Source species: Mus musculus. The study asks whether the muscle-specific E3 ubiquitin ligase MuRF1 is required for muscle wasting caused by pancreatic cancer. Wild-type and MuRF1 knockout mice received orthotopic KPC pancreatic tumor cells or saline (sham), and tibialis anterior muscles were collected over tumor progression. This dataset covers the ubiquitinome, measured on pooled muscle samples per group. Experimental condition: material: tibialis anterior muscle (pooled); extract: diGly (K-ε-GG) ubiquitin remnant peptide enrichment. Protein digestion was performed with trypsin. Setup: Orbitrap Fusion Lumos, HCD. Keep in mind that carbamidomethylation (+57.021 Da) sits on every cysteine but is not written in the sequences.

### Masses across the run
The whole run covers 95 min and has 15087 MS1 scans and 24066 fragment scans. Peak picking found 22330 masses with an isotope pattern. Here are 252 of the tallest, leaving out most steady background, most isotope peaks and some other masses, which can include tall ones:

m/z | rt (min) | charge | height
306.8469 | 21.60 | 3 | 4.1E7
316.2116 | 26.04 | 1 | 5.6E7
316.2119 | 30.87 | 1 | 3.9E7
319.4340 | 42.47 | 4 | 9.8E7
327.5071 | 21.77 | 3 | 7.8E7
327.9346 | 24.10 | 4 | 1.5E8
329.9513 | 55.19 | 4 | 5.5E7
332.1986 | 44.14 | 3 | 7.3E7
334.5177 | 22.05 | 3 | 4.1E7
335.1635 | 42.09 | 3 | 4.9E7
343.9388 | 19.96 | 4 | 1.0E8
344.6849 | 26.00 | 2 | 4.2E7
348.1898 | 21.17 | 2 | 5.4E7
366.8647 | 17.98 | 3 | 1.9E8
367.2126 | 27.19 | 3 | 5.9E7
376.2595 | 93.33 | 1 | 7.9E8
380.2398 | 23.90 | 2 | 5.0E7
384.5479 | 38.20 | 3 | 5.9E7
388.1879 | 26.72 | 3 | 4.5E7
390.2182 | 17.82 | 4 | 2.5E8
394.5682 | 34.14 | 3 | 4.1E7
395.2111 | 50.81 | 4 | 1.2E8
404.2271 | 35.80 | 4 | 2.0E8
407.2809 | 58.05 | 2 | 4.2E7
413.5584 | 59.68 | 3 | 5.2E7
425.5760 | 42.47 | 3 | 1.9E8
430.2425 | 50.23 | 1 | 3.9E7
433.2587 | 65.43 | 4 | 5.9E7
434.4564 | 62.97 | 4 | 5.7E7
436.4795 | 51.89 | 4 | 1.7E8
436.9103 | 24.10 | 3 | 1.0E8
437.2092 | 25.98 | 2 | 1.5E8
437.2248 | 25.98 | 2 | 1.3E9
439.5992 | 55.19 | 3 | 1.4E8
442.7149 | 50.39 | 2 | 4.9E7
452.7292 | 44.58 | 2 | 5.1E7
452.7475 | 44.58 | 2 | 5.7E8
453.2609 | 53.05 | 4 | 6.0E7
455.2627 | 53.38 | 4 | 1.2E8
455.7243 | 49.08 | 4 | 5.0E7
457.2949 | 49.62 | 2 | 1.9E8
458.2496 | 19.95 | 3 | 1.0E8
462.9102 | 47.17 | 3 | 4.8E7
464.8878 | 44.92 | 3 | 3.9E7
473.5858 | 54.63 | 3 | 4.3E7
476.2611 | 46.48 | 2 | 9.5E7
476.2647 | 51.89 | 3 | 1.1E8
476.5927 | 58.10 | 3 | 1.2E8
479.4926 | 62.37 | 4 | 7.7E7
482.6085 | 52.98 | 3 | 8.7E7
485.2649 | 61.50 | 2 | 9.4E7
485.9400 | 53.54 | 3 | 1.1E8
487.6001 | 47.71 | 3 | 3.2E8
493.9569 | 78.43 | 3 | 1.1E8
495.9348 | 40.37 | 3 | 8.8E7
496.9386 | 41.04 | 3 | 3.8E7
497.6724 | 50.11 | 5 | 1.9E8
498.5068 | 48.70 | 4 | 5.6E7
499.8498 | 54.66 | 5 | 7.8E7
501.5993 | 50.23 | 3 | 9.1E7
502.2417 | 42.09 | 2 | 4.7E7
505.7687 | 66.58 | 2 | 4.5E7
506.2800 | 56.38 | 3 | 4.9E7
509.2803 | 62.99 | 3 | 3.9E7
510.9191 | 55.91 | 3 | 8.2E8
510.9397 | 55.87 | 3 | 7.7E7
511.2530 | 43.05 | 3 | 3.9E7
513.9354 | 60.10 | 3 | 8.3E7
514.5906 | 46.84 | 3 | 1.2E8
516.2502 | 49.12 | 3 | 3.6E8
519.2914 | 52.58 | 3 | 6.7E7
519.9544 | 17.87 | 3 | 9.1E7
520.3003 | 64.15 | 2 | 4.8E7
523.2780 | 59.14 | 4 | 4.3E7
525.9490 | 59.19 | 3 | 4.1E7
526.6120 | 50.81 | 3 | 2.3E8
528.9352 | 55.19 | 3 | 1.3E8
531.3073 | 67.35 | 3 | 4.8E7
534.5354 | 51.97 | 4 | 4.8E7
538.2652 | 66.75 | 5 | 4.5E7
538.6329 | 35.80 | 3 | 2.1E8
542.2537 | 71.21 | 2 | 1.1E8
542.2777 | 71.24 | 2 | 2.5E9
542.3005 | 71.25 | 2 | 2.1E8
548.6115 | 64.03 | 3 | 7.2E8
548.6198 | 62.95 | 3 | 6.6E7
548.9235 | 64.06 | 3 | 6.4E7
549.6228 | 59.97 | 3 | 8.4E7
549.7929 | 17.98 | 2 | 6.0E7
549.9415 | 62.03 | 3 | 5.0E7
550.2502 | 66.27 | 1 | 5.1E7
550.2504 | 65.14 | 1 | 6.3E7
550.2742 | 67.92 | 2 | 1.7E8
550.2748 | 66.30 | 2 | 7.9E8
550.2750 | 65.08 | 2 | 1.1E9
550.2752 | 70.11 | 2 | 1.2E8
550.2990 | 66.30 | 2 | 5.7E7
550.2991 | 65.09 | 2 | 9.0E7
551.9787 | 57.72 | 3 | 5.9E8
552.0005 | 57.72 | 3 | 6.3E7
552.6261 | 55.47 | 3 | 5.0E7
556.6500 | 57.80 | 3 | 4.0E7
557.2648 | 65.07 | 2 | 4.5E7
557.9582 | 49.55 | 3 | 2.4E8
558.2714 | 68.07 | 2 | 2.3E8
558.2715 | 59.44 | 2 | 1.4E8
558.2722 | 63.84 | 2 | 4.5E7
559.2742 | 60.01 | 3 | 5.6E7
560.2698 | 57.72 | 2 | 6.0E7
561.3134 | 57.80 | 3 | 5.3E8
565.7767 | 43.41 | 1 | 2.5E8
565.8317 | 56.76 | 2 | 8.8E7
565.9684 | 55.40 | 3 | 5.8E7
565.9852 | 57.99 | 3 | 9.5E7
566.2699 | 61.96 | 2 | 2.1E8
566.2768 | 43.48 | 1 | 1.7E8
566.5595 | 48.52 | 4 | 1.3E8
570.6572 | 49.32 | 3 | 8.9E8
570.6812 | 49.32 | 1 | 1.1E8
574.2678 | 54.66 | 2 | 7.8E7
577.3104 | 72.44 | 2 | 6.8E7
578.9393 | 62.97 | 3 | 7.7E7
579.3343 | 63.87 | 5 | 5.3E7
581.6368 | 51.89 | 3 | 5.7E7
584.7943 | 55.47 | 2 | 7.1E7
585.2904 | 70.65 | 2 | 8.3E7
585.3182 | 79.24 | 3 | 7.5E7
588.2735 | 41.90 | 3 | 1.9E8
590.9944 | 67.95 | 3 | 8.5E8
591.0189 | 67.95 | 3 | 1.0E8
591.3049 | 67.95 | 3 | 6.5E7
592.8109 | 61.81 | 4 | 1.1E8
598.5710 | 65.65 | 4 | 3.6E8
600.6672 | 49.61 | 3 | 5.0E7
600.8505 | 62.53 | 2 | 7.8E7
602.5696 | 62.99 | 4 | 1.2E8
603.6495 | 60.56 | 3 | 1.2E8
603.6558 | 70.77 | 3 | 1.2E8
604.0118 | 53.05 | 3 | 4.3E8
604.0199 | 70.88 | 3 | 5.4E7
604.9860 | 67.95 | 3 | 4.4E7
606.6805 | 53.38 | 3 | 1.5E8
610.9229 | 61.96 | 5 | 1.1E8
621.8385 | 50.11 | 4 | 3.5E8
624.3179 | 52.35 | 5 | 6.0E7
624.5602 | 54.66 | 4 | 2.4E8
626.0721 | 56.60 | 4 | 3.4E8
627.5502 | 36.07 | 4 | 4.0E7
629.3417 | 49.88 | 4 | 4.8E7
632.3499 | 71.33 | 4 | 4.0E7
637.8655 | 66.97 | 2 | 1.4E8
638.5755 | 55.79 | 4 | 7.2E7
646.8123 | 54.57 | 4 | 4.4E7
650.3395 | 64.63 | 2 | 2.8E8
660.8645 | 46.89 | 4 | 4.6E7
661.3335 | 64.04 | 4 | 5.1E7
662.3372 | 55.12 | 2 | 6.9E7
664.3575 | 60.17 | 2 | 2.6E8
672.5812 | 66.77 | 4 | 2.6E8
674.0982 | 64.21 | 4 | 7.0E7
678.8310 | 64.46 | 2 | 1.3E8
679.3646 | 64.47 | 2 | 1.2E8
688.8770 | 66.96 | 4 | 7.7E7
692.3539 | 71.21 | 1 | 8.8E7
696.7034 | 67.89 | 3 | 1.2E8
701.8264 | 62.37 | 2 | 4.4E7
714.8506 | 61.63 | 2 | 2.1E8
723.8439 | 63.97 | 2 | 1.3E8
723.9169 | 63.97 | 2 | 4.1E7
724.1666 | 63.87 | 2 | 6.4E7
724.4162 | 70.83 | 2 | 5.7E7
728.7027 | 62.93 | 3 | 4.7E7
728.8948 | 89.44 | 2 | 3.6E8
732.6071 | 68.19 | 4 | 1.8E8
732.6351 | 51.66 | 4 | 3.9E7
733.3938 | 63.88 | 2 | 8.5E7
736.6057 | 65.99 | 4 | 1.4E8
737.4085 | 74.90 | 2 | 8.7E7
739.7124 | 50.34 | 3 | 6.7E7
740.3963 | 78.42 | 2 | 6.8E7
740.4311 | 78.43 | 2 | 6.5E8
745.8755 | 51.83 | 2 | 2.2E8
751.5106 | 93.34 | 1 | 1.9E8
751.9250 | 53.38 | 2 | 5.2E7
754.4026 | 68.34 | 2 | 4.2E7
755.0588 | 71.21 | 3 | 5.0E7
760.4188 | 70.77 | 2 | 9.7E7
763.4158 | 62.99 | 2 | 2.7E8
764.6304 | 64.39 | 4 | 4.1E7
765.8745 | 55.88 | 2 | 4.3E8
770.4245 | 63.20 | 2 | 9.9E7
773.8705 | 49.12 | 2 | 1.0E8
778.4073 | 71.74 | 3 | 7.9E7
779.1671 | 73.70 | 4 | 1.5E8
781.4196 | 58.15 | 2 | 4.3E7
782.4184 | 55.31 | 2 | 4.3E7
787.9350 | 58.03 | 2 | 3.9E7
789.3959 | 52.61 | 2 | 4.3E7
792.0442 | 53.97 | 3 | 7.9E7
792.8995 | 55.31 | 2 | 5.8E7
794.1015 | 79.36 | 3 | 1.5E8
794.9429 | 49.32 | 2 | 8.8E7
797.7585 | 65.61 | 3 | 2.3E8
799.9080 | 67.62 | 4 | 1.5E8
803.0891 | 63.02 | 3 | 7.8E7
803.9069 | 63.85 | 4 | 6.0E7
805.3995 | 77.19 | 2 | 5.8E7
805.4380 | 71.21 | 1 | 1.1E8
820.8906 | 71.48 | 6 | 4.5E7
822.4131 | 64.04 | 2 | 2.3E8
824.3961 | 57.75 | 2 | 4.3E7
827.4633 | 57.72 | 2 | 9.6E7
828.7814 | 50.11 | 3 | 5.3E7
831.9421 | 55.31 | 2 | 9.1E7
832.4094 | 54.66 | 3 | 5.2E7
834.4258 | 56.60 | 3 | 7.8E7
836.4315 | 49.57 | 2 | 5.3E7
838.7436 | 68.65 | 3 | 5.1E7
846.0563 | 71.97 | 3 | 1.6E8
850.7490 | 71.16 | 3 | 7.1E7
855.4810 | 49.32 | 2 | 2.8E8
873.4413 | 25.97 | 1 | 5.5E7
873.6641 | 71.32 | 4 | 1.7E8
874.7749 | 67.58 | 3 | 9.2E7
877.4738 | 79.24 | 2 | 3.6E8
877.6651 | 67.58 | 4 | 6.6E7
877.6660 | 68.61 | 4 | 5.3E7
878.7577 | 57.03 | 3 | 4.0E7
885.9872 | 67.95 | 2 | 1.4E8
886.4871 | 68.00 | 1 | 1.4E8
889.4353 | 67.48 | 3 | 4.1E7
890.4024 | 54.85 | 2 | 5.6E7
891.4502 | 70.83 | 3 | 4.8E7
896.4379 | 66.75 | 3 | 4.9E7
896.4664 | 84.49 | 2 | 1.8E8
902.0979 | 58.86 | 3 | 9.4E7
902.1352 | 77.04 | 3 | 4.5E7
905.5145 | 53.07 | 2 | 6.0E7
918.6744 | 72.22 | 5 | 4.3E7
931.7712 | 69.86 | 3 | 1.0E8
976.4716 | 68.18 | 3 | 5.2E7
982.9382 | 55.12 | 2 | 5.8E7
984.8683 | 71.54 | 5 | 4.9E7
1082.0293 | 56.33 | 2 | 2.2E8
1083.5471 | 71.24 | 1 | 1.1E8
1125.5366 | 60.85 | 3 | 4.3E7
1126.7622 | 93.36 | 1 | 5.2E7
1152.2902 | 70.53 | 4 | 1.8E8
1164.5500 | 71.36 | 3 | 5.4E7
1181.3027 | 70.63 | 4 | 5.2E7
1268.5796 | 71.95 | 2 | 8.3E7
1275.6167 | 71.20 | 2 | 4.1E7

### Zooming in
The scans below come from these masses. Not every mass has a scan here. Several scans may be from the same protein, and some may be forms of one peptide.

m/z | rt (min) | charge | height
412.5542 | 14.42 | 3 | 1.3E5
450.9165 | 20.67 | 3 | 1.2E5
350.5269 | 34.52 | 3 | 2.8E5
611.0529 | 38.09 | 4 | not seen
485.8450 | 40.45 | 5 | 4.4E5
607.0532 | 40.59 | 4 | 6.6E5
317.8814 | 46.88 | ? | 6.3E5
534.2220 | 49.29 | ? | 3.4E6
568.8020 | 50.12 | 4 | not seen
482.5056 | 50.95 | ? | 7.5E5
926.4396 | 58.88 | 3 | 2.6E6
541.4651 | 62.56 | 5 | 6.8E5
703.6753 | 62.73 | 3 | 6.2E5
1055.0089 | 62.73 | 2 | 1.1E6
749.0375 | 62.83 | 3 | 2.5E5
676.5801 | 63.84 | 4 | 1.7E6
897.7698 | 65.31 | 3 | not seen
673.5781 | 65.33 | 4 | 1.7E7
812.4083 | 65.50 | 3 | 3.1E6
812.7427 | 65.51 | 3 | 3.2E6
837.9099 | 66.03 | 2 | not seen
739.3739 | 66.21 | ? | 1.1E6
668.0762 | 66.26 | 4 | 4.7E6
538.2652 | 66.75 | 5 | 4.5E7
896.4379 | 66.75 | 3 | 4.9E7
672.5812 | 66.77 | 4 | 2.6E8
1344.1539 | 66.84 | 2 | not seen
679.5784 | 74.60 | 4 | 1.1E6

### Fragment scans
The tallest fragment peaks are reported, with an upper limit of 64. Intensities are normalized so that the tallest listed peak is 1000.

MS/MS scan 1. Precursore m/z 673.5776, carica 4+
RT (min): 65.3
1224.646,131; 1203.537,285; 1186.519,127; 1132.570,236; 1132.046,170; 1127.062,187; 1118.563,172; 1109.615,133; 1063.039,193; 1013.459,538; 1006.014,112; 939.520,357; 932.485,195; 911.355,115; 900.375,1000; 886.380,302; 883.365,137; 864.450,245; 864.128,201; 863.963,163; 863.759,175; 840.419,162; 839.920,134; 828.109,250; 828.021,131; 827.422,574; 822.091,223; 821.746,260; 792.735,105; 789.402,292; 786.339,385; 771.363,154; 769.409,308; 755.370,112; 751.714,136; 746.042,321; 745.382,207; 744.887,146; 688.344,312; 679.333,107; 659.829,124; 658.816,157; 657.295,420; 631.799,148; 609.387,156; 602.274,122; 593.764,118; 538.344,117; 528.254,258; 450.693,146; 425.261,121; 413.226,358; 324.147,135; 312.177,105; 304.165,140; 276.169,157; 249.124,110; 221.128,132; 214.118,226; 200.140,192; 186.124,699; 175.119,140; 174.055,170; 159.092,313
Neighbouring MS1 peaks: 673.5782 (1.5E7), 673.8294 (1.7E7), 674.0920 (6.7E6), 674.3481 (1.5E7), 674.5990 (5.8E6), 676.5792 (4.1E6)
Best match: GIWHNYDKTFLIW[Trp->Kynurenin]INEEDHTR (strong)
Source protein: Creatine kinase S-type, mitochondrial (Ckmt2, Q6P8J7)
Fragment matches: 175.119 y1, 276.169 y2, 413.226 y3, 528.254 y4, 657.295 y5, 786.339 y6, 900.375 y7, 450.693 y7++, 1013.459 y8, 1203.537 y9, 602.274 y9++, 658.816 y10++, 771.363 b6, 886.380 b7, 631.799 b10++, 688.344 b11++, 744.887 b12++, 839.920 b13++, 883.365 y7-NH3, 1186.519 y9-NH3, 593.764 y9-NH3++, 679.333 b11-H2O++, 221.128 internal TF-CO, 249.124 internal TF, 304.165 internal IW[Trp->Kynurenin], 324.147 internal WH, 159.092 immonium W, 745.382 b12++ isotope, 840.419 b13++ isotope

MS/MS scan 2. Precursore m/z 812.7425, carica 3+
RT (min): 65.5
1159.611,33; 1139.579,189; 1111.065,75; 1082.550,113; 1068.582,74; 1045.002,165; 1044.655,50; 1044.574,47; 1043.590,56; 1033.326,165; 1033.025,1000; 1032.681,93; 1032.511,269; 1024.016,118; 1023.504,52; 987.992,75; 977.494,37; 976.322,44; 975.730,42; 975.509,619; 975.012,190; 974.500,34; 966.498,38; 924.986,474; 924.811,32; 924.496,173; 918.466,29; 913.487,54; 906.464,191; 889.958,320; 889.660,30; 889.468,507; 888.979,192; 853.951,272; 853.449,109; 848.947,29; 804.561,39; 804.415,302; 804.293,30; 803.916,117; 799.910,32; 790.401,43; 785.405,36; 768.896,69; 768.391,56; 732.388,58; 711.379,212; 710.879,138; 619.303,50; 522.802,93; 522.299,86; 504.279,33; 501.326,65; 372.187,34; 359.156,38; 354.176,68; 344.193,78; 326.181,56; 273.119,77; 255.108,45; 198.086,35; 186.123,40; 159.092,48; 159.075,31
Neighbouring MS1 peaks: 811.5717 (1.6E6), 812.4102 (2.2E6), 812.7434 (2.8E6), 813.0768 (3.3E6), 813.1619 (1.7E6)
Best match: GTGGVDTAAVADVYDISN[Deamidated]IDRIGR (moderate)
Source protein: Creatine kinase S-type, mitochondrial (Ckmt2, Q6P8J7), if the peptide is right
Fragment matches: 501.326 y4, 1044.574 y9, 522.802 y9++, 1159.611 y10, 711.379 y12++, 768.896 y13++, 804.415 y14++, 853.951 y15++, 889.468 y16++, 924.986 y17++, 975.509 y18++, 1033.025 y19++, 1082.550 y20++, 1111.065 y21++, 1139.579 y22++, 159.075 b2, 273.119 b4, 372.187 b5, 913.487 y8-H2O, 966.498 y18-H2O++, 1024.016 y19-H2O++, 198.086 b3-H2O, 255.108 b4-H2O, 354.176 b5-H2O, 344.193 a5, 359.156 internal DTAA

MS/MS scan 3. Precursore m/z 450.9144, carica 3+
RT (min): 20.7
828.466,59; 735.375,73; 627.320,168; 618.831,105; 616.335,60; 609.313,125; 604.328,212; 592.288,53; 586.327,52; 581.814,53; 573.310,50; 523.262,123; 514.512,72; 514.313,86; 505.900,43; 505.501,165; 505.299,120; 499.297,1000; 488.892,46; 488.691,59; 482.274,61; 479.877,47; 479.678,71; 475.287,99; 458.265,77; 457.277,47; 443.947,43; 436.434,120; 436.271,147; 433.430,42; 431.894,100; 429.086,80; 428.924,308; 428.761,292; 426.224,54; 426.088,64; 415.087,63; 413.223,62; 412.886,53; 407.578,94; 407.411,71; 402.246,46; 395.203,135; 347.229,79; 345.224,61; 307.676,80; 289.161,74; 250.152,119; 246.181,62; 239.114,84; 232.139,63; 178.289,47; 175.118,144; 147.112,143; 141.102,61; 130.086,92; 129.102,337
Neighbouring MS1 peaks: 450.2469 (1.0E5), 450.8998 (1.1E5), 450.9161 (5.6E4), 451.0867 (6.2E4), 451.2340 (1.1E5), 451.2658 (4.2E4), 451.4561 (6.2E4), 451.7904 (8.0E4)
Best match: HTGVQSK[GG]PINR (very strong)
Source protein: ATP-binding cassette sub-family C member 9 (Abcc9, P70170)
Fragment matches: 175.118 y1, 289.161 y2, 402.246 y3, 499.297 y4, 250.152 y4++, 828.466 y6, 239.114 b2, 395.203 b4, 523.262 b5, 482.274 y4-NH3, 592.288 b6-H2O

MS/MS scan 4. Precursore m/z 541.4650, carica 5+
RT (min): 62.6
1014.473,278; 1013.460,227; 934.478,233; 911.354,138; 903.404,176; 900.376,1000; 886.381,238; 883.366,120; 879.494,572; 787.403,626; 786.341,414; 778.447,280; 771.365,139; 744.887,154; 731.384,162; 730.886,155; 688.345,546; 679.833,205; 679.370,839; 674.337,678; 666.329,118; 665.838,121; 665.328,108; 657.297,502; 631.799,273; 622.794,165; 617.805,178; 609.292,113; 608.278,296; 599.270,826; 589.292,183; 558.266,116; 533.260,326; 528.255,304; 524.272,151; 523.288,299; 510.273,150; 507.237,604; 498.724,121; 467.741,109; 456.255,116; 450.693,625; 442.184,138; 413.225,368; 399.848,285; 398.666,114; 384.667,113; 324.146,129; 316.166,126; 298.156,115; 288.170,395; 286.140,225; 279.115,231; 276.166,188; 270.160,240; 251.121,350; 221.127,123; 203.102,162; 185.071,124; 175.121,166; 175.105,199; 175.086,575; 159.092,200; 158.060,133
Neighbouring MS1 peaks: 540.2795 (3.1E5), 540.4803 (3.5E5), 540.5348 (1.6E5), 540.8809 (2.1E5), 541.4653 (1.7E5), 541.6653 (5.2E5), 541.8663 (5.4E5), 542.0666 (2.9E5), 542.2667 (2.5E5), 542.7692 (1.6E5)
Against scan 1, the neutral mass is about 12.01 Da heavier. Recurring here: scan 1's y2, y3, y4, y5, y6, y7, y7++ and y8. Moved by the same mass, divided by the ion's charge: that scan's y9++ to 608.278.
Best match: GIWHNYDKTFLIW[Oxidation]INEEDHTR (strong)
Source protein: Creatine kinase S-type, mitochondrial (Ckmt2, Q6P8J7)
Fragment matches: 175.121 y1, 276.166 y2, 413.225 y3, 528.255 y4, 657.297 y5, 786.341 y6, 900.376 y7, 450.693 y7++, 1013.460 y8, 507.237 y8++, 608.278 y9++, 771.365 b6, 886.381 b7, 1014.473 b8, 558.266 b9++, 631.799 b10++, 688.345 b11++, 744.887 b12++, 384.667 y6-H2O++, 883.366 y7-NH3, 442.184 y7-NH3++, 498.724 y8-NH3++, 599.270 y9-H2O++, 622.794 b10-H2O++, 679.833 b11-NH3++, 288.170 internal IW[Oxidation]-CO, 316.166 internal IW[Oxidation], 324.146 internal WH, 159.092 immonium W

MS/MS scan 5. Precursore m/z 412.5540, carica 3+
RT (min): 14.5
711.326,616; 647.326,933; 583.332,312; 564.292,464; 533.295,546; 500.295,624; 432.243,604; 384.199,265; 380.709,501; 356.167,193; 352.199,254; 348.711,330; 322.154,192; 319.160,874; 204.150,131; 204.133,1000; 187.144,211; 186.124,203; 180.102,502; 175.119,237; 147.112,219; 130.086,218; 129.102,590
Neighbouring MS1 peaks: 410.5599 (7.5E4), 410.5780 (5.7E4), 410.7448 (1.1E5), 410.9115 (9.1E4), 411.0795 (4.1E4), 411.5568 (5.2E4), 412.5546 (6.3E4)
Best match: KKSEETTIDGK (very strong)
Source protein: Triadin (Trdn, E9Q9K5)
Fragment matches: 147.112 y1, 204.133 y2, 319.160 y3, 432.243 y4, 533.295 y5, 129.102 b2++, 130.086 y1-NH3, 186.124 y2-H2O

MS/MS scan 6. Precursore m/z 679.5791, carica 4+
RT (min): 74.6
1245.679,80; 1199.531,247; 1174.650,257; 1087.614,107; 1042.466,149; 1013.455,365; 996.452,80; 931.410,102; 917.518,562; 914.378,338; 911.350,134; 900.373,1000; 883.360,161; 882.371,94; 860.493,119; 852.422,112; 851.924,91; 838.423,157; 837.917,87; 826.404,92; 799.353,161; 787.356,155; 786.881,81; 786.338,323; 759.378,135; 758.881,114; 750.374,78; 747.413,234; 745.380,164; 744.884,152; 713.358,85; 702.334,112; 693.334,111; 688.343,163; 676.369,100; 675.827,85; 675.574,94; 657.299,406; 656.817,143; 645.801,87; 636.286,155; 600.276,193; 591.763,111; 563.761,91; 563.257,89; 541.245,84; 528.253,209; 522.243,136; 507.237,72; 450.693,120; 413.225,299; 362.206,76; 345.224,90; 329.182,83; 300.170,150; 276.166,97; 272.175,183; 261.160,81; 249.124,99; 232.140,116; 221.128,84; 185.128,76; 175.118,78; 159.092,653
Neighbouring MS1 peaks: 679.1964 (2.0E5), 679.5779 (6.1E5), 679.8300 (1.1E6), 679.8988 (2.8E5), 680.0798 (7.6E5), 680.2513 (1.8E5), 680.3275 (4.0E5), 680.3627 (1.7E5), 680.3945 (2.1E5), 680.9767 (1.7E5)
Compared with scan 4, the neutral mass is about 12.00 Da heavier. The peaks in common include scan 4's y3, y4, y5, y6, y7, y7++, y8 and y8++.
Best match: [Formyl]-GIWHNYDKTFLIWINEEDHTR (strong)
Source protein: Creatine kinase S-type, mitochondrial (Ckmt2, Q6P8J7)
Fragment matches: 175.118 y1, 276.166 y2, 413.225 y3, 528.253 y4, 657.299 y5, 786.338 y6, 900.373 y7, 450.693 y7++, 1013.455 y8, 507.237 y8++, 1199.531 y9, 600.276 y9++, 656.817 y10++, 713.358 y11++, 786.881 y12++, 522.243 b4, 636.286 b5, 799.353 b6, 914.378 b7, 1042.466 b8, 645.801 b10++, 702.334 b11++, 758.881 b12++, 851.924 b13++, 882.371 y7-H2O, 883.360 y7-NH3, 996.452 y8-NH3, 591.763 y9-NH3++, 563.257 b9-H2O++, 563.761 b9-NH3++, 693.334 b11-H2O++, 750.374 b12-NH3++, 221.128 internal TF-CO, 249.124 internal TF, 261.160 internal FL, 272.175 internal IW-CO, 300.170 internal IW, 362.206 internal TFL, 159.092 immonium W, 759.378 b12++ isotope, 852.422 b13++ isotope

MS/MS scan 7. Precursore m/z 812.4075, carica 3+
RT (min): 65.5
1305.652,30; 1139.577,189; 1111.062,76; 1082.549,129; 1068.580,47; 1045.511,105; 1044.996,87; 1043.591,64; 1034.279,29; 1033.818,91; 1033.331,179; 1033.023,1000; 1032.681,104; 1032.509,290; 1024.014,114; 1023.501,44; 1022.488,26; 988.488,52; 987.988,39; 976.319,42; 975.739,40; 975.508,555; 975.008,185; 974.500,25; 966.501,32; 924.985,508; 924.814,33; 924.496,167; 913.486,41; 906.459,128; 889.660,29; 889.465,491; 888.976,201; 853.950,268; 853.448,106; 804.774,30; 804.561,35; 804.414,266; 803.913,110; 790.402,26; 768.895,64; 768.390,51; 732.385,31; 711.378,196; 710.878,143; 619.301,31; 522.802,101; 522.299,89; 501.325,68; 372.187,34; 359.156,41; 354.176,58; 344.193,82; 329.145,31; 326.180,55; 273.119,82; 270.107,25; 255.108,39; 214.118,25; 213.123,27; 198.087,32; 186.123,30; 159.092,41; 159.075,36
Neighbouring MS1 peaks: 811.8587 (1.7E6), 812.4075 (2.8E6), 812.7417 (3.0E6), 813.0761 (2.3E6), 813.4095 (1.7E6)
Best match: GTGGVDTAAVADVYDISNIDRIGR (very strong)
Source protein: Creatine kinase S-type, mitochondrial (Ckmt2, Q6P8J7)
Fragment matches: 501.325 y4, 1043.591 y9, 522.299 y9++, 710.878 y12++, 768.390 y13++, 803.913 y14++, 853.448 y15++, 888.976 y16++, 924.496 y17++, 975.008 y18++, 1032.509 y19++, 159.075 b2, 273.119 b4, 372.187 b5, 913.486 y8-NH3, 966.501 y18-NH3++, 1023.501 y19-H2O++, 1024.014 y19-NH3++, 198.087 b3-H2O, 255.108 b4-H2O, 354.176 b5-H2O, 344.193 a5, 214.118 internal GGV, 329.145 internal GGVD, 359.156 internal DTAA, 522.802 y9++ isotope, 711.378 y12++ isotope, 768.895 y13++ isotope

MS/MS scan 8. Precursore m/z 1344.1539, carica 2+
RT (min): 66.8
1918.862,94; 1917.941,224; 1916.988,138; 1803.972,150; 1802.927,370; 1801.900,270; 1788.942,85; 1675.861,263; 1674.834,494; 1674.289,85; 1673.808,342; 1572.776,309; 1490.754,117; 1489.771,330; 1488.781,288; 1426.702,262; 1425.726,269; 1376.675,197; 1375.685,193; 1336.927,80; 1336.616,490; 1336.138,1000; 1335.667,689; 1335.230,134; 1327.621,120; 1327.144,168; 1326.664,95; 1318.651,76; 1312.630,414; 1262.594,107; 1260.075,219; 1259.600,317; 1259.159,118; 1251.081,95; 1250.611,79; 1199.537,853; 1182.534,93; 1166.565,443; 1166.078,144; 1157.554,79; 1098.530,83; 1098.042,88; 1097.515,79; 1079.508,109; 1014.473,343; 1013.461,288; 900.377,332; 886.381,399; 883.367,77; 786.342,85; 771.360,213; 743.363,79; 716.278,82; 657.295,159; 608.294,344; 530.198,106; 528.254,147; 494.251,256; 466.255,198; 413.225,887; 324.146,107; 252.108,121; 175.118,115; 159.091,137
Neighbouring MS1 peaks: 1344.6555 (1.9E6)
Relative to scan 1, this peptide measures about 3.99 Da lighter. Recurring here: that scan's b7, y1, y3, y4, y5, y6, y7 and y8. Moved by the same mass: that scan's y9 to 1199.537.
Best match: GIWHNYDKTFLIWINEEDHTR (very strong)
Source protein: Creatine kinase S-type, mitochondrial (Ckmt2, Q6P8J7)
Fragment matches: 175.118 y1, 413.225 y3, 528.254 y4, 657.295 y5, 786.342 y6, 900.377 y7, 1013.461 y8, 1199.537 y9, 1312.630 y10, 1425.726 y11, 1572.776 y12, 1673.808 y13, 1801.900 y14, 1916.988 y15, 1097.515 y17++, 1166.078 y18++, 494.251 b4, 608.294 b5, 771.360 b6, 886.381 b7, 1014.473 b8, 1262.594 b10, 1375.685 b11, 1488.781 b12, 1674.834 b13, 883.367 y7-NH3, 1182.534 y9-NH3, 1157.554 y18-NH3++, 1250.611 y19-NH3++, 466.255 a4, 743.363 a6, 1335.667 precursor-NH3++, 252.108 internal HN, 324.146 internal WH, 530.198 internal HNYD, 159.091 immonium W

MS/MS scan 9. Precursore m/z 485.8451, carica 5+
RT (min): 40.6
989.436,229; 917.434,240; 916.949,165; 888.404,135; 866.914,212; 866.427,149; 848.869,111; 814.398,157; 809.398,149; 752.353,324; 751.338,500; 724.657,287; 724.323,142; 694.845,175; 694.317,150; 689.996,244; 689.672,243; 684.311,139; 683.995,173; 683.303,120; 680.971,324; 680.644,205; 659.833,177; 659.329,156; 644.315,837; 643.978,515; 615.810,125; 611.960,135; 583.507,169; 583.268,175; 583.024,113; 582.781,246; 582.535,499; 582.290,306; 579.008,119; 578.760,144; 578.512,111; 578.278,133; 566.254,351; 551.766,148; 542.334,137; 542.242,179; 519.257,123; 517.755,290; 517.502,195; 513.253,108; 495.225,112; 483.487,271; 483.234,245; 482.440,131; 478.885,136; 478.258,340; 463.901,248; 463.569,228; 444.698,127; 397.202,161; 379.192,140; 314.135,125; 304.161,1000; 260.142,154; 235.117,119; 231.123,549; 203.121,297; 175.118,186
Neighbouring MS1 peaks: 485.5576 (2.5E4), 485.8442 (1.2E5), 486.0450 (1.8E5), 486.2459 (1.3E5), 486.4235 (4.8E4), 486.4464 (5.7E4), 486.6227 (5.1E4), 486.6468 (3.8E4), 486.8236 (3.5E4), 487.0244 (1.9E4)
Best match: VMKHPTDLDASKITHGQFDER (very strong)
Source protein: Creatine kinase S-type, mitochondrial (Ckmt2, Q6P8J7)
Fragment matches: 175.118 y1, 304.161 y2, 566.254 y4, 694.317 y5, 751.338 y6, 888.404 y7, 444.698 y7++, 989.436 y8, 495.225 y8++, 551.766 y9++, 615.810 y10++, 659.329 y11++, 694.845 y12++, 463.569 y12+++, 752.353 y13++, 866.427 y15++, 916.949 y16++, 643.978 y17+++, 689.672 y18+++, 809.398 b7, 519.257 b9++, 478.258 b4-H2O, 203.121 a2, 482.440 precursor-NH3^5, 235.117 internal HP, 260.142 internal MK, 314.135 internal PTD, 397.202 internal MKH, 542.242 internal PTDLD, 463.901 y12+++ isotope, 644.315 y17+++ isotope, 659.833 y11++ isotope

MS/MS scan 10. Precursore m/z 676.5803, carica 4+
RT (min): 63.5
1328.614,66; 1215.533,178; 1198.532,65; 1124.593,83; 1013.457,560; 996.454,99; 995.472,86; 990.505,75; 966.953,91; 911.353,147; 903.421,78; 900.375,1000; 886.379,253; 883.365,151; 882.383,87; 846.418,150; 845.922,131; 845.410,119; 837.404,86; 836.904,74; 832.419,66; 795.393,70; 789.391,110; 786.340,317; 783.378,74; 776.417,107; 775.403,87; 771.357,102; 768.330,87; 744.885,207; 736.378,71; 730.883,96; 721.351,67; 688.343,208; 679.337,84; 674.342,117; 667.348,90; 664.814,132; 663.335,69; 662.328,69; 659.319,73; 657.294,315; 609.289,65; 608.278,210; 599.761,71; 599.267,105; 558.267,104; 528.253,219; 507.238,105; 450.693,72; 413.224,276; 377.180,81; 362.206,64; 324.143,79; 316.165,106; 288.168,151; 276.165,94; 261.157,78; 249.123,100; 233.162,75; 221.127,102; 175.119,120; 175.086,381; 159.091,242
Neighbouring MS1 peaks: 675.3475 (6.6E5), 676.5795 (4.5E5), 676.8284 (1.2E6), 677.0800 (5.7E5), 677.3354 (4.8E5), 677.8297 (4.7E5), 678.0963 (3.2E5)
Same neutral mass as scan 4, in a different charge state. Shared peaks include scan 4's y4, y5, y6, y7, y7++, y8, y8++ and y9++.
Best match: GIWHNYDKTFLIW[Oxidation]INEEDHTR (strong)
Source protein: Creatine kinase S-type, mitochondrial (Ckmt2, Q6P8J7)
Fragment matches: 175.119 y1, 276.165 y2, 413.224 y3, 528.253 y4, 657.294 y5, 786.340 y6, 900.375 y7, 450.693 y7++, 1013.457 y8, 507.238 y8++, 1215.533 y9, 608.278 y9++, 1328.614 y10, 664.814 y10++, 721.351 y11++, 845.410 y13++, 771.357 b6, 886.379 b7, 558.267 b9++, 688.343 b11++, 744.885 b12++, 845.922 b13++, 768.330 y6-H2O, 882.383 y7-H2O, 883.365 y7-NH3, 995.472 y8-H2O, 1198.532 y9-NH3, 599.267 y9-H2O++, 599.761 y9-NH3++, 377.180 b6-H2O++, 996.454 b8-H2O, 679.337 b11-H2O++, 736.378 b12-NH3++, 836.904 b13-H2O++, 837.404 b13-NH3++, 221.127 internal TF-CO, 233.162 internal FL-CO, 249.123 internal TF, 261.157 internal FL, 288.168 internal IW[Oxidation]-CO, 316.165 internal IW[Oxidation], 324.143 internal WH, 362.206 internal TFL, 159.091 immonium W, 846.418 b13++ isotope

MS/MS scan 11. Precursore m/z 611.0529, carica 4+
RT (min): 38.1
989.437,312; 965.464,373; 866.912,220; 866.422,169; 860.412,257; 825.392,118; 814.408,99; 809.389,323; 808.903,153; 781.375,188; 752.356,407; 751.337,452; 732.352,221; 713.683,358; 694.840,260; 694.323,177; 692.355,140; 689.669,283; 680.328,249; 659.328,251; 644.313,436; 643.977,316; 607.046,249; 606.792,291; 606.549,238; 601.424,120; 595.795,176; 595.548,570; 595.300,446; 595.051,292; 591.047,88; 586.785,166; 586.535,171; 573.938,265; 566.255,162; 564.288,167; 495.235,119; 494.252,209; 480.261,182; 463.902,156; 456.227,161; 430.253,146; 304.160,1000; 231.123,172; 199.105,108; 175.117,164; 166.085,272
Compared with scan 9, the neutral mass is about 15.99 Da heavier. Shared peaks include that scan's y6, y8, y11++, y12++, y13++, y15++, y17+++ and y18+++. Moved by the same mass: that scan's b7 to 825.392.
Best match: VM[Oxidation]KHPTDLDASKITHGQFDER (very strong)
Source protein: Creatine kinase S-type, mitochondrial (Ckmt2, Q6P8J7)
Fragment matches: 175.117 y1, 304.160 y2, 566.255 y4, 694.323 y5, 751.337 y6, 989.437 y8, 659.328 y11++, 694.840 y12++, 752.356 y13++, 808.903 y14++, 866.422 y15++, 965.464 y17++, 643.977 y17+++, 689.669 y18+++, 732.352 y19+++, 781.375 y20+++, 825.392 b7, 564.288 b15+++, 494.252 b4-H2O, 495.235 b4-NH3, 692.355 b6-H2O, 595.051 precursor-CH4SO++++, 606.549 precursor-H2O++++, 606.792 precursor-NH3++++, 199.105 internal PT, 595.300 precursor-CH4SO++++ isotope, 595.548 precursor-CH4SO++++ 2nd isotope, 595.795 precursor-CH4SO++++ 3rd isotope, 607.046 precursor-NH3++++ isotope, 644.313 y17+++ isotope

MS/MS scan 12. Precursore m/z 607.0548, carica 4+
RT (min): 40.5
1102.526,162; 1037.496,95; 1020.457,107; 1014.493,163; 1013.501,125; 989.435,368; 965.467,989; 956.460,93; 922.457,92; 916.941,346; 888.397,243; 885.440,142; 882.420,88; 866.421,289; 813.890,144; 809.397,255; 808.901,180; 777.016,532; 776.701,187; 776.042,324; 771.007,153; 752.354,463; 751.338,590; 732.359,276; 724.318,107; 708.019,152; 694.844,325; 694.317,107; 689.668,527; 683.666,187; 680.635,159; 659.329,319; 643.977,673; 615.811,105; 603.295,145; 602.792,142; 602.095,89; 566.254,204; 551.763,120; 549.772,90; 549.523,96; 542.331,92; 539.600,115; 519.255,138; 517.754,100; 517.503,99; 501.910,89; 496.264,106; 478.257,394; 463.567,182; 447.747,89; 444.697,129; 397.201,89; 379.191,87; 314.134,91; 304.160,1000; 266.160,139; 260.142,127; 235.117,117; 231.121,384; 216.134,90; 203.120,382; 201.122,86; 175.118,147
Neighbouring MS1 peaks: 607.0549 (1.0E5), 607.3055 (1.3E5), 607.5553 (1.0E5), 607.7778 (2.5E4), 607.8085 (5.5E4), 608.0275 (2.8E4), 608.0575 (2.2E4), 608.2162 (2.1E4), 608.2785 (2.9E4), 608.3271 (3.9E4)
Same neutral mass as scan 9, in a different charge state and at about the same time. Recurring here: scan 9's y11++, y12++, y12+++, y13++, y15++, y16++, y17+++ and y18+++.
Best match: VMKHPTDLDASKITHGQFDER (very strong)
Source protein: Creatine kinase S-type, mitochondrial (Ckmt2, Q6P8J7)
Fragment matches: 175.118 y1, 304.160 y2, 566.254 y4, 694.317 y5, 751.338 y6, 888.397 y7, 444.697 y7++, 989.435 y8, 1102.526 y9, 551.763 y9++, 615.811 y10++, 659.329 y11++, 694.844 y12++, 463.567 y12+++, 752.354 y13++, 501.910 y13+++, 808.901 y14++, 539.600 y14+++, 866.421 y15++, 916.941 y16++, 965.467 y17++, 643.977 y17+++, 689.668 y18+++, 517.503 y18++++, 732.359 y19+++, 549.523 y19++++, 776.042 y20+++, 496.264 b4, 809.397 b7, 1037.496 b9, 519.255 b9++, 708.019 b19+++, 956.460 y17-H2O++, 478.257 b4-H2O, 203.120 a2, 602.792 precursor-NH3++++, 216.134 internal SK, 235.117 internal HP, 260.142 internal MK, 266.160 internal KH, 314.134 internal PTD, 397.201 internal MKH, 517.754 y18++++ isotope, 549.772 y19++++ isotope

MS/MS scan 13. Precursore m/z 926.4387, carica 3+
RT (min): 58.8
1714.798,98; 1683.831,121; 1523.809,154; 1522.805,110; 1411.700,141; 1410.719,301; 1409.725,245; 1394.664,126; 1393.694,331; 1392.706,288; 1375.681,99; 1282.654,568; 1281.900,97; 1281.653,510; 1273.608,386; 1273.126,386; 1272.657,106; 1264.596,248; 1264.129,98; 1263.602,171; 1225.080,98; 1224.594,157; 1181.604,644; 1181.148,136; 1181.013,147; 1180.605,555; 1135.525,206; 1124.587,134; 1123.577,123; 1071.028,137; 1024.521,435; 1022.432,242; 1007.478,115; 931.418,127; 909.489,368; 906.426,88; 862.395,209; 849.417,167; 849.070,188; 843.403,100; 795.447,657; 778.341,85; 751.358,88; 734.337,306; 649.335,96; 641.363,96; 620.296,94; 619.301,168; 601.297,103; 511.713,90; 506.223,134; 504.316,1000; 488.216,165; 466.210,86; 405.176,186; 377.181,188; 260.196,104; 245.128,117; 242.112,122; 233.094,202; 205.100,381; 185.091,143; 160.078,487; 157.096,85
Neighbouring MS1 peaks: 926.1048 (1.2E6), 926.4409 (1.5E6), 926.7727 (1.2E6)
Best match: MTPSGYTLDQ[Deamidated]CIQTGVDNPGHPFIK (weak); else MTPSGYTLDQCIQTGVDNPGHPFIK picked at isotope +1 (very weak); else MTPSGYTLDQCIQ[Deamidated]TGVDNPGHPFIK (very weak)
Source protein: Creatine kinase S-type, mitochondrial (Ckmt2, Q6P8J7)
Fragment matches under the best match: 260.196 y2, 504.316 y4, 795.447 y7, 909.489 y8, 1024.521 y9, 1123.577 y10, 1180.605 y11, 1281.653 y12, 1409.725 y13, 1522.805 y14, 906.426 y16++, 1071.028 y19++, 1224.594 y22++, 1273.126 y23++, 849.070 y23+++, 233.094 b2, 1007.478 y9-NH3, 1392.706 y13-NH3, 1264.596 y23-NH3++, 205.100 a2, 157.096 internal GV, 185.091 internal PS, 242.112 internal PSG, 245.128 internal PF, 405.176 internal PSGY, 506.223 internal PSGYT, 1124.587 y10 isotope, 1181.604 y11 isotope, 1282.654 y12 isotope, 1410.719 y13 isotope, 1523.809 y14 isotope

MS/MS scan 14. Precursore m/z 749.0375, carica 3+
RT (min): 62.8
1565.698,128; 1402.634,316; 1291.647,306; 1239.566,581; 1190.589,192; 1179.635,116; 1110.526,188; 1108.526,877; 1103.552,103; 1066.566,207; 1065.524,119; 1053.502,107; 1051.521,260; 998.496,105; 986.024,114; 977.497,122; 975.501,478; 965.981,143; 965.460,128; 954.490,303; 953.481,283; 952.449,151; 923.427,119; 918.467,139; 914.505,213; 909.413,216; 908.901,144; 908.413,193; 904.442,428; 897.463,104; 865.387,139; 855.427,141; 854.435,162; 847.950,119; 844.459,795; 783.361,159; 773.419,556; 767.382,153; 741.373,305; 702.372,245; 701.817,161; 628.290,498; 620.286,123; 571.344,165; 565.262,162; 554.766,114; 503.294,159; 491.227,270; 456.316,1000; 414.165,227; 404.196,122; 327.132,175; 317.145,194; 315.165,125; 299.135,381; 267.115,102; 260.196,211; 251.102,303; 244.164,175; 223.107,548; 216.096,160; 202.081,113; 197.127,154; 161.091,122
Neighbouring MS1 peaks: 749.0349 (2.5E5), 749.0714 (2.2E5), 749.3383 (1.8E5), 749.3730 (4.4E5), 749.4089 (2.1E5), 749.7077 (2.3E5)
Best match: YSSNLFK[GG]TSQMAAMDPVLK (very strong)
Source protein: Ankyrin repeat and SOCS box protein 2 (Asb2, Q8K0L0)
Fragment matches: 260.196 y2, 456.316 y4, 571.344 y5, 702.372 y6, 773.419 y7, 844.459 y8, 975.501 y9, 1103.552 y10, 1190.589 y11, 1291.647 y12, 767.382 y13++, 897.463 y15++, 954.490 y16++, 251.102 b2, 565.262 b5, 223.107 a2, 315.165 internal SNL, 503.294 internal LFK[GG]
Likely co-fragmented peptide: TSQLSYYYMGFYIHSCPK/3 at m/z 749.01, with 244.164 y2, 317.145 b3, 404.196 y3, 491.227 y4, 628.290 y5, 741.373 y6, 1108.526 y9, 1239.566 y10, 1402.634 y11, 1565.698 y12

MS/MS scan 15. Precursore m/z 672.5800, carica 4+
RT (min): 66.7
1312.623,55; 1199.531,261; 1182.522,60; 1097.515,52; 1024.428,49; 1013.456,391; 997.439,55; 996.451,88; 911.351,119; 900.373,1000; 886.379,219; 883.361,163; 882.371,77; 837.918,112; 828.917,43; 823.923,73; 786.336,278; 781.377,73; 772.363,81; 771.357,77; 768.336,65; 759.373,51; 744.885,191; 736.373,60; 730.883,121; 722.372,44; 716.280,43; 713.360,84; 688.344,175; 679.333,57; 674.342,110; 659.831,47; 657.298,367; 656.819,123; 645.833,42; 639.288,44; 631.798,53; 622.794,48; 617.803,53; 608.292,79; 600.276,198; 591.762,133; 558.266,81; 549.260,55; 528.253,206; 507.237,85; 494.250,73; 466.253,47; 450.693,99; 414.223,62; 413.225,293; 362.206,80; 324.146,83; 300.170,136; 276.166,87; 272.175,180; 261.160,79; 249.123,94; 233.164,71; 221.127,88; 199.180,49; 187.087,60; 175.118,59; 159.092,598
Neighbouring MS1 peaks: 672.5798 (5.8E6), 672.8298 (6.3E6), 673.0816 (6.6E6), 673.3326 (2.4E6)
The same neutral mass as scan 8, at another charge and at about the same time. Shared peaks include that scan's y4, y5, y6, y7, y8, y9, y10 and y17++.
Best match: GIWHNYDKTFLIWINEEDHTR (very strong)
Source protein: Creatine kinase S-type, mitochondrial (Ckmt2, Q6P8J7)
Fragment matches: 175.118 y1, 276.166 y2, 413.225 y3, 528.253 y4, 657.298 y5, 786.336 y6, 900.373 y7, 450.693 y7++, 1013.456 y8, 507.237 y8++, 1199.531 y9, 600.276 y9++, 1312.623 y10, 656.819 y10++, 713.360 y11++, 1097.515 y17++, 494.250 b4, 608.292 b5, 771.357 b6, 886.379 b7, 558.266 b9++, 631.798 b10++, 688.344 b11++, 744.885 b12++, 837.918 b13++, 639.288 y5-H2O, 768.336 y6-H2O, 882.371 y7-H2O, 883.361 y7-NH3, 1182.522 y9-NH3, 591.762 y9-NH3++, 997.439 b8-NH3, 549.260 b9-H2O++, 622.794 b10-H2O++, 679.333 b11-H2O++, 736.373 b12-NH3++, 828.917 b13-H2O++, 466.253 a4, 221.127 internal TF-CO, 233.164 internal FL-CO, 249.123 internal TF, 261.160 internal FL, 272.175 internal IW-CO, 300.170 internal IW, 324.146 internal WH, 362.206 internal TFL, 159.092 immonium W

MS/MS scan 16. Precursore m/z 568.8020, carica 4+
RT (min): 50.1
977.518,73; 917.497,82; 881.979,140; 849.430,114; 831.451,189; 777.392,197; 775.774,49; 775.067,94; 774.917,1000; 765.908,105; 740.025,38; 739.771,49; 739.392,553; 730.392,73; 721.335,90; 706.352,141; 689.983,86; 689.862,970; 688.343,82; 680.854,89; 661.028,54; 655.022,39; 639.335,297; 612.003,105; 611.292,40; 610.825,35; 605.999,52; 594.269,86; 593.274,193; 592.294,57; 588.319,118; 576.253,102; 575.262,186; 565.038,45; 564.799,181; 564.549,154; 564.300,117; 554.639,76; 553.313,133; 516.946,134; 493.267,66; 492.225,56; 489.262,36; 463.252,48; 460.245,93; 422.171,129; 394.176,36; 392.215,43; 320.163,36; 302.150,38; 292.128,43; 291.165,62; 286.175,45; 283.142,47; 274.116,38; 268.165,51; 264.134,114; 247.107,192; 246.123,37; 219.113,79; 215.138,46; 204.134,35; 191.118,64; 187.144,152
Best match: TICLVTGTRKM[Oxidation]LSAFNATSGK (strong)
Source protein: Protein FAM234B (Fam234b, Q8BYI8)
Fragment matches: 204.134 y2, 291.165 y3, 392.215 y4, 463.252 y5, 215.138 b2, 639.335 b11++, 739.392 b13++, 493.267 b13+++, 774.917 b14++, 516.946 b14+++, 706.352 y7-H2O, 777.392 y8-H2O, 977.518 y10-H2O, 489.262 y10-H2O++, 730.392 b13-H2O++, 765.908 b14-H2O++, 187.144 a2, 564.300 precursor-H2O++++, 564.549 precursor-NH3++++, 191.118 internal AF-CO, 219.113 internal AF, 564.799 precursor-NH3++++ isotope

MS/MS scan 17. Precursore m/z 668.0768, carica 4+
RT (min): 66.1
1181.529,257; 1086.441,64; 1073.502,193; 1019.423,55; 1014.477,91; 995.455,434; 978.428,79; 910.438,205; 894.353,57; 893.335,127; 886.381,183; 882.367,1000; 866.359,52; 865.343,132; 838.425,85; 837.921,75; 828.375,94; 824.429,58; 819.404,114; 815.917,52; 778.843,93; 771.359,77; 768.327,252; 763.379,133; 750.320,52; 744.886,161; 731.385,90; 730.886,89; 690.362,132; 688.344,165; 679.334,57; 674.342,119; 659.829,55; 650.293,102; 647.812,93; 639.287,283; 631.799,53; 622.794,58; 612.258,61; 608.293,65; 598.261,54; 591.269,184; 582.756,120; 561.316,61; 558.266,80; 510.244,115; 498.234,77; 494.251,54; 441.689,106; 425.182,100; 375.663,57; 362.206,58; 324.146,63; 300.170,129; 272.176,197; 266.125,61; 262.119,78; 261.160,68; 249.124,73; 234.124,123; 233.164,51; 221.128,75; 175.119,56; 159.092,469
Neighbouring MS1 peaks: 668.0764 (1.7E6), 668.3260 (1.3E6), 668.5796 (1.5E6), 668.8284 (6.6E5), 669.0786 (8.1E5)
Best match: GIWHNYDKTFLIWINEED[Dehydrated]HTR (weak); else GIWHNYDKTFLIWINEEDHT[Dehydrated]R (very weak)
Source protein: Creatine kinase S-type, mitochondrial (Ckmt2, Q6P8J7)
Fragment matches under the best match: 175.119 y1, 510.244 y4, 639.287 y5, 768.327 y6, 882.367 y7, 441.689 y7++, 995.455 y8, 498.234 y8++, 1181.529 y9, 591.269 y9++, 647.812 y10++, 494.251 b4, 608.293 b5, 771.359 b6, 886.381 b7, 1014.477 b8, 558.266 b9++, 631.799 b10++, 688.344 b11++, 744.886 b12++, 837.921 b13++, 750.320 y6-H2O, 375.663 y6-H2O++, 865.343 y7-NH3, 978.428 y8-NH3, 582.756 y9-NH3++, 819.404 y13-H2O++, 622.794 b10-H2O++, 679.334 b11-H2O++, 221.128 internal TF-CO, 233.164 internal FL-CO, 249.124 internal TF, 261.160 internal FL, 272.176 internal IW-CO, 300.170 internal IW, 324.146 internal WH, 362.206 internal TFL, 159.092 immonium W, 838.425 b13++ isotope

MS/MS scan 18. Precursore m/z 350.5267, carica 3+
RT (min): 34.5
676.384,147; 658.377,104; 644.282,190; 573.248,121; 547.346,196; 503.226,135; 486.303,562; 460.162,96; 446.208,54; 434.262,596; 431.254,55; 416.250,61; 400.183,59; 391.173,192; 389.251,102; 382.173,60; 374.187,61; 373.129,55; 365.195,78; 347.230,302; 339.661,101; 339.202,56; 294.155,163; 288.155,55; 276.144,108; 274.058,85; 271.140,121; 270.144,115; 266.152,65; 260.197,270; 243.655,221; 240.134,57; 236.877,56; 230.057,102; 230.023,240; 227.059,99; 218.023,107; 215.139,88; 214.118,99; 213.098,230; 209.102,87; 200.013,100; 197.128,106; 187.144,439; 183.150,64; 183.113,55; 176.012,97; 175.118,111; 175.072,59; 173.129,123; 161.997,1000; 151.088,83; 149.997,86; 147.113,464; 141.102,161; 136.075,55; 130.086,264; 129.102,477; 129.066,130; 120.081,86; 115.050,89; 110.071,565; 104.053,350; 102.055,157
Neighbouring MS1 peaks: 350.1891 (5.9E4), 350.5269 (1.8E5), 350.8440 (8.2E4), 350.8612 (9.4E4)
Best match: MK[GG]ELSSLK (very strong)
Source protein: ATP-binding cassette sub-family C member 9 (Abcc9, P70170)
Fragment matches: 147.113 y1, 260.197 y2, 347.230 y3, 434.262 y4, 547.346 y5, 676.384 y6, 374.187 b2, 503.226 b3, 129.102 y1-H2O, 130.086 y1-NH3, 416.250 y4-H2O, 658.377 y6-H2O, 270.144 internal LSS-H2O, 288.155 internal LSS, 102.055 immonium E, 104.053 immonium M

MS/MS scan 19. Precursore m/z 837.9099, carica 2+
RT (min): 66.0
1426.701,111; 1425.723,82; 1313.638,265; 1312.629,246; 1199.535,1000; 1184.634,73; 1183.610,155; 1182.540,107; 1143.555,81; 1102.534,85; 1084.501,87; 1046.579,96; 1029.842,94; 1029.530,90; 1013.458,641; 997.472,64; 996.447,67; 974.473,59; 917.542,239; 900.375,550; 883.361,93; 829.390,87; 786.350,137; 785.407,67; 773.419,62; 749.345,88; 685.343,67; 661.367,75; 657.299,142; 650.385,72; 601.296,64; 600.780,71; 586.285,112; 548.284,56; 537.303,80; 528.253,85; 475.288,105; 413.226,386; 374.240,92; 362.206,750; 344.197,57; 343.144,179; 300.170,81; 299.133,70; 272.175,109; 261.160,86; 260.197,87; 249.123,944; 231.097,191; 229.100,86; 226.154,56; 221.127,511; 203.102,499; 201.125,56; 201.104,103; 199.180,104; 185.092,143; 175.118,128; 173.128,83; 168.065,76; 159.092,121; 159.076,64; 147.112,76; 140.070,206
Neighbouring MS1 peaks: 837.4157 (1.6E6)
Best match: TFLIWINEEDHTR picked at isotope +1 (strong)
Source protein: Creatine kinase S-type, mitochondrial (Ckmt2, Q6P8J7)
Fragment matches: 175.118 y1, 413.226 y3, 528.253 y4, 657.299 y5, 786.350 y6, 900.375 y7, 1013.458 y8, 1199.535 y9, 1312.629 y10, 1425.723 y11, 249.123 b2, 362.206 b3, 475.288 b4, 661.367 b5, 883.361 y7-NH3, 996.447 y8-NH3, 1182.540 y9-NH3, 344.197 b3-H2O, 221.127 a2, 261.160 internal FL, 272.175 internal IW-CO, 300.170 internal IW, 374.240 internal FLI, 159.092 immonium W, 1313.638 y10 isotope

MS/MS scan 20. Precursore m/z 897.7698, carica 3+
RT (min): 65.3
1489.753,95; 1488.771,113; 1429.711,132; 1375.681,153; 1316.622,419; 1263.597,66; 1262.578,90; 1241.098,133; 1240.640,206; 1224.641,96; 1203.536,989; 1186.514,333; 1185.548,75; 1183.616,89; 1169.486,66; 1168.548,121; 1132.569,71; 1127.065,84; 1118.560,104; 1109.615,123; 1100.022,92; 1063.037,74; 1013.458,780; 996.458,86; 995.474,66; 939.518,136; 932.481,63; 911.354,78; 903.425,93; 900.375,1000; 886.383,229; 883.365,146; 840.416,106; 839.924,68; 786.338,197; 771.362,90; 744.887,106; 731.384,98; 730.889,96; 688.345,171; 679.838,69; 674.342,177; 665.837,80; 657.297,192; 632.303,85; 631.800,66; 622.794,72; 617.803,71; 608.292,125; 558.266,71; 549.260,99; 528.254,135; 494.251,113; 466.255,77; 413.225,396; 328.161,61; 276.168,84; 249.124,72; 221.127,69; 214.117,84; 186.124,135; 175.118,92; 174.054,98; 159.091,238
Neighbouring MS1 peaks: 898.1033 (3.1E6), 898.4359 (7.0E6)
Same neutral mass as scan 1, in a different charge state and at about the same time. Shared peaks include that scan's y2, y3, y4, y5, y6, y7, y8 and y9.
Best match: GIWHNYDKTFLIW[Trp->Kynurenin]INEEDHTR (strong)
Source protein: Creatine kinase S-type, mitochondrial (Ckmt2, Q6P8J7)
Fragment matches: 175.118 y1, 276.168 y2, 413.225 y3, 528.254 y4, 657.297 y5, 786.338 y6, 900.375 y7, 1013.458 y8, 1203.536 y9, 1316.622 y10, 1429.711 y11, 494.251 b4, 608.292 b5, 771.362 b6, 886.383 b7, 558.266 b9++, 1262.578 b10, 631.800 b10++, 1375.681 b11, 688.345 b11++, 1488.771 b12, 744.887 b12++, 839.924 b13++, 883.365 y7-NH3, 1186.514 y9-NH3, 996.458 b8-H2O, 549.260 b9-H2O++, 622.794 b10-H2O++, 679.838 b11-NH3++, 466.255 a4, 221.127 internal TF-CO, 249.124 internal TF, 159.091 immonium W, 632.303 b10++ isotope

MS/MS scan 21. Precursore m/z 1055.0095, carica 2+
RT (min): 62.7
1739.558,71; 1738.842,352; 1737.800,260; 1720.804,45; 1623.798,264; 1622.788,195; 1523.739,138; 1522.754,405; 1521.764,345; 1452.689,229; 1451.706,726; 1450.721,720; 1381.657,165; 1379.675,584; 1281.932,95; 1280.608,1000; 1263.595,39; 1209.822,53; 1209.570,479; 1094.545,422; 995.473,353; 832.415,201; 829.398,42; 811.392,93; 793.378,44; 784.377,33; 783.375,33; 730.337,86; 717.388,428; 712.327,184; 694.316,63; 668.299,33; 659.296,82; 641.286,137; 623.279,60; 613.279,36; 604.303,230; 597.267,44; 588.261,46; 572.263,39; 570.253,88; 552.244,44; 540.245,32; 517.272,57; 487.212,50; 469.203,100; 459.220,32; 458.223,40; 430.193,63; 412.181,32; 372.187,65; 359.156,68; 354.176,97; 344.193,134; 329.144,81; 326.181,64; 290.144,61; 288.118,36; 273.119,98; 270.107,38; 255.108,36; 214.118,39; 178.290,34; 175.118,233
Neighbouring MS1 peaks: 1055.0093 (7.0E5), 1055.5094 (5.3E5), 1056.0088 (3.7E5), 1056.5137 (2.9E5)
Compared with scan 7, this peptide measures about 326.20 Da lighter. The peaks in common include scan 7's b4 and b5. Moved by the same mass: that scan's y9 to 717.388 (y6 here).
Best match: GTGGVDTAAVADVYDISNIDR (very strong)
Source protein: Creatine kinase S-type, mitochondrial (Ckmt2, Q6P8J7)
Fragment matches: 175.118 y1, 290.144 y2, 517.272 y4, 604.303 y5, 717.388 y6, 832.415 y7, 995.473 y8, 1094.545 y9, 1209.570 y10, 1280.608 y11, 1379.675 y12, 1450.721 y13, 1521.764 y14, 1622.788 y15, 273.119 b4, 372.187 b5, 487.212 b6, 588.261 b7, 659.296 b8, 730.337 b9, 829.398 b10, 1263.595 y11-NH3, 1720.804 y16-NH3, 255.108 b4-H2O, 354.176 b5-H2O, 469.203 b6-H2O, 570.253 b7-H2O, 641.286 b8-H2O, 712.327 b9-H2O, 811.392 b10-H2O, 344.193 a5, 459.220 a6, 214.118 internal GGV, 270.107 internal DTA-H2O, 288.118 internal DTA, 329.144 internal GGVD, 359.156 internal DTAA, 430.193 internal DISN, 1623.798 y15 isotope

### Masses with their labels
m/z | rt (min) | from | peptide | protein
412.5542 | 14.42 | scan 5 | KKSEETTIDGK | Trdn
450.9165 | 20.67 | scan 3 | HTGVQSK[GG]PINR | Abcc9
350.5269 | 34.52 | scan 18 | MK[GG]ELSSLK | Abcc9
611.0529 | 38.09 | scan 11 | VM[Oxidation]KHPTDLDASKITHGQFDER | Ckmt2
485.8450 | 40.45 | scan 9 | VMKHPTDLDASKITHGQFDER | Ckmt2
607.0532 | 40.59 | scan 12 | VMKHPTDLDASKITHGQFDER | Ckmt2
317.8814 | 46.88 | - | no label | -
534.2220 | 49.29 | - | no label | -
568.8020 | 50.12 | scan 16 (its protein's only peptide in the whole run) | TICLVTGTRKM[Oxidation]LSAFNATSGK | Fam234b (rests on one peptide)
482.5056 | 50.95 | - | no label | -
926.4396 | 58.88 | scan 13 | MTPSGYTLDQ[Deamidated]CIQTGVDNPGHPFIK (modification uncertain) | Ckmt2
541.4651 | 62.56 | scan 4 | GIWHNYDKTFLIW[Oxidation]INEEDHTR | Ckmt2
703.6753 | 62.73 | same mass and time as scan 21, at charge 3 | GTGGVDTAAVADVYDISNIDR | Ckmt2
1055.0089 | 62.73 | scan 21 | GTGGVDTAAVADVYDISNIDR | Ckmt2
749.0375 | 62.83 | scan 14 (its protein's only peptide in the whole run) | YSSNLFK[GG]TSQMAAMDPVLK | Asb2 (rests on one peptide)
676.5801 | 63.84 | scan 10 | GIWHNYDKTFLIW[Oxidation]INEEDHTR | Ckmt2
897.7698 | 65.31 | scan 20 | GIWHNYDKTFLIW[Trp->Kynurenin]INEEDHTR | Ckmt2
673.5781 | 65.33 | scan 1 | GIWHNYDKTFLIW[Trp->Kynurenin]INEEDHTR | Ckmt2
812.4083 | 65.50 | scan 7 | GTGGVDTAAVADVYDISNIDRIGR | Ckmt2
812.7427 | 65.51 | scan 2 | GTGGVDTAAVADVYDISN[Deamidated]IDRIGR (uncertain) | Ckmt2, if the peptide is right
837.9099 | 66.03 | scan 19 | TFLIWINEEDHTR picked at isotope +1 | Ckmt2
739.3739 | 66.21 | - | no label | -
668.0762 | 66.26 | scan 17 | GIWHNYDKTFLIWINEED[Dehydrated]HTR (site uncertain) | Ckmt2
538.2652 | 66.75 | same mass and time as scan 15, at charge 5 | GIWHNYDKTFLIWINEEDHTR | Ckmt2
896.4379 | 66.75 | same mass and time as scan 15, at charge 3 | GIWHNYDKTFLIWINEEDHTR | Ckmt2
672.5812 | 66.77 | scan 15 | GIWHNYDKTFLIWINEEDHTR | Ckmt2
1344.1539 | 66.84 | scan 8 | GIWHNYDKTFLIWINEEDHTR | Ckmt2
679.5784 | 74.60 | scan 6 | [Formyl]-GIWHNYDKTFLIWINEEDHTR | Ckmt2

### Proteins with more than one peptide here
- Scans 1, 4, 6, 7, 8, 9, 10, 11, 12, 13, 15, 17, 19, 20 and 21: 6 peptides of Creatine kinase S-type, mitochondrial (Ckmt2, Q6P8J7). These scans cover residues 80-104, 138-158, 250-270 and 355-378 of its 419 residues. Scan 2 may belong here too.
- Scans 3 and 18: 2 peptides of ATP-binding cassette sub-family C member 9 (Abcc9, P70170). These scans cover residues 521-528 and 632-642 of its 1546 residues.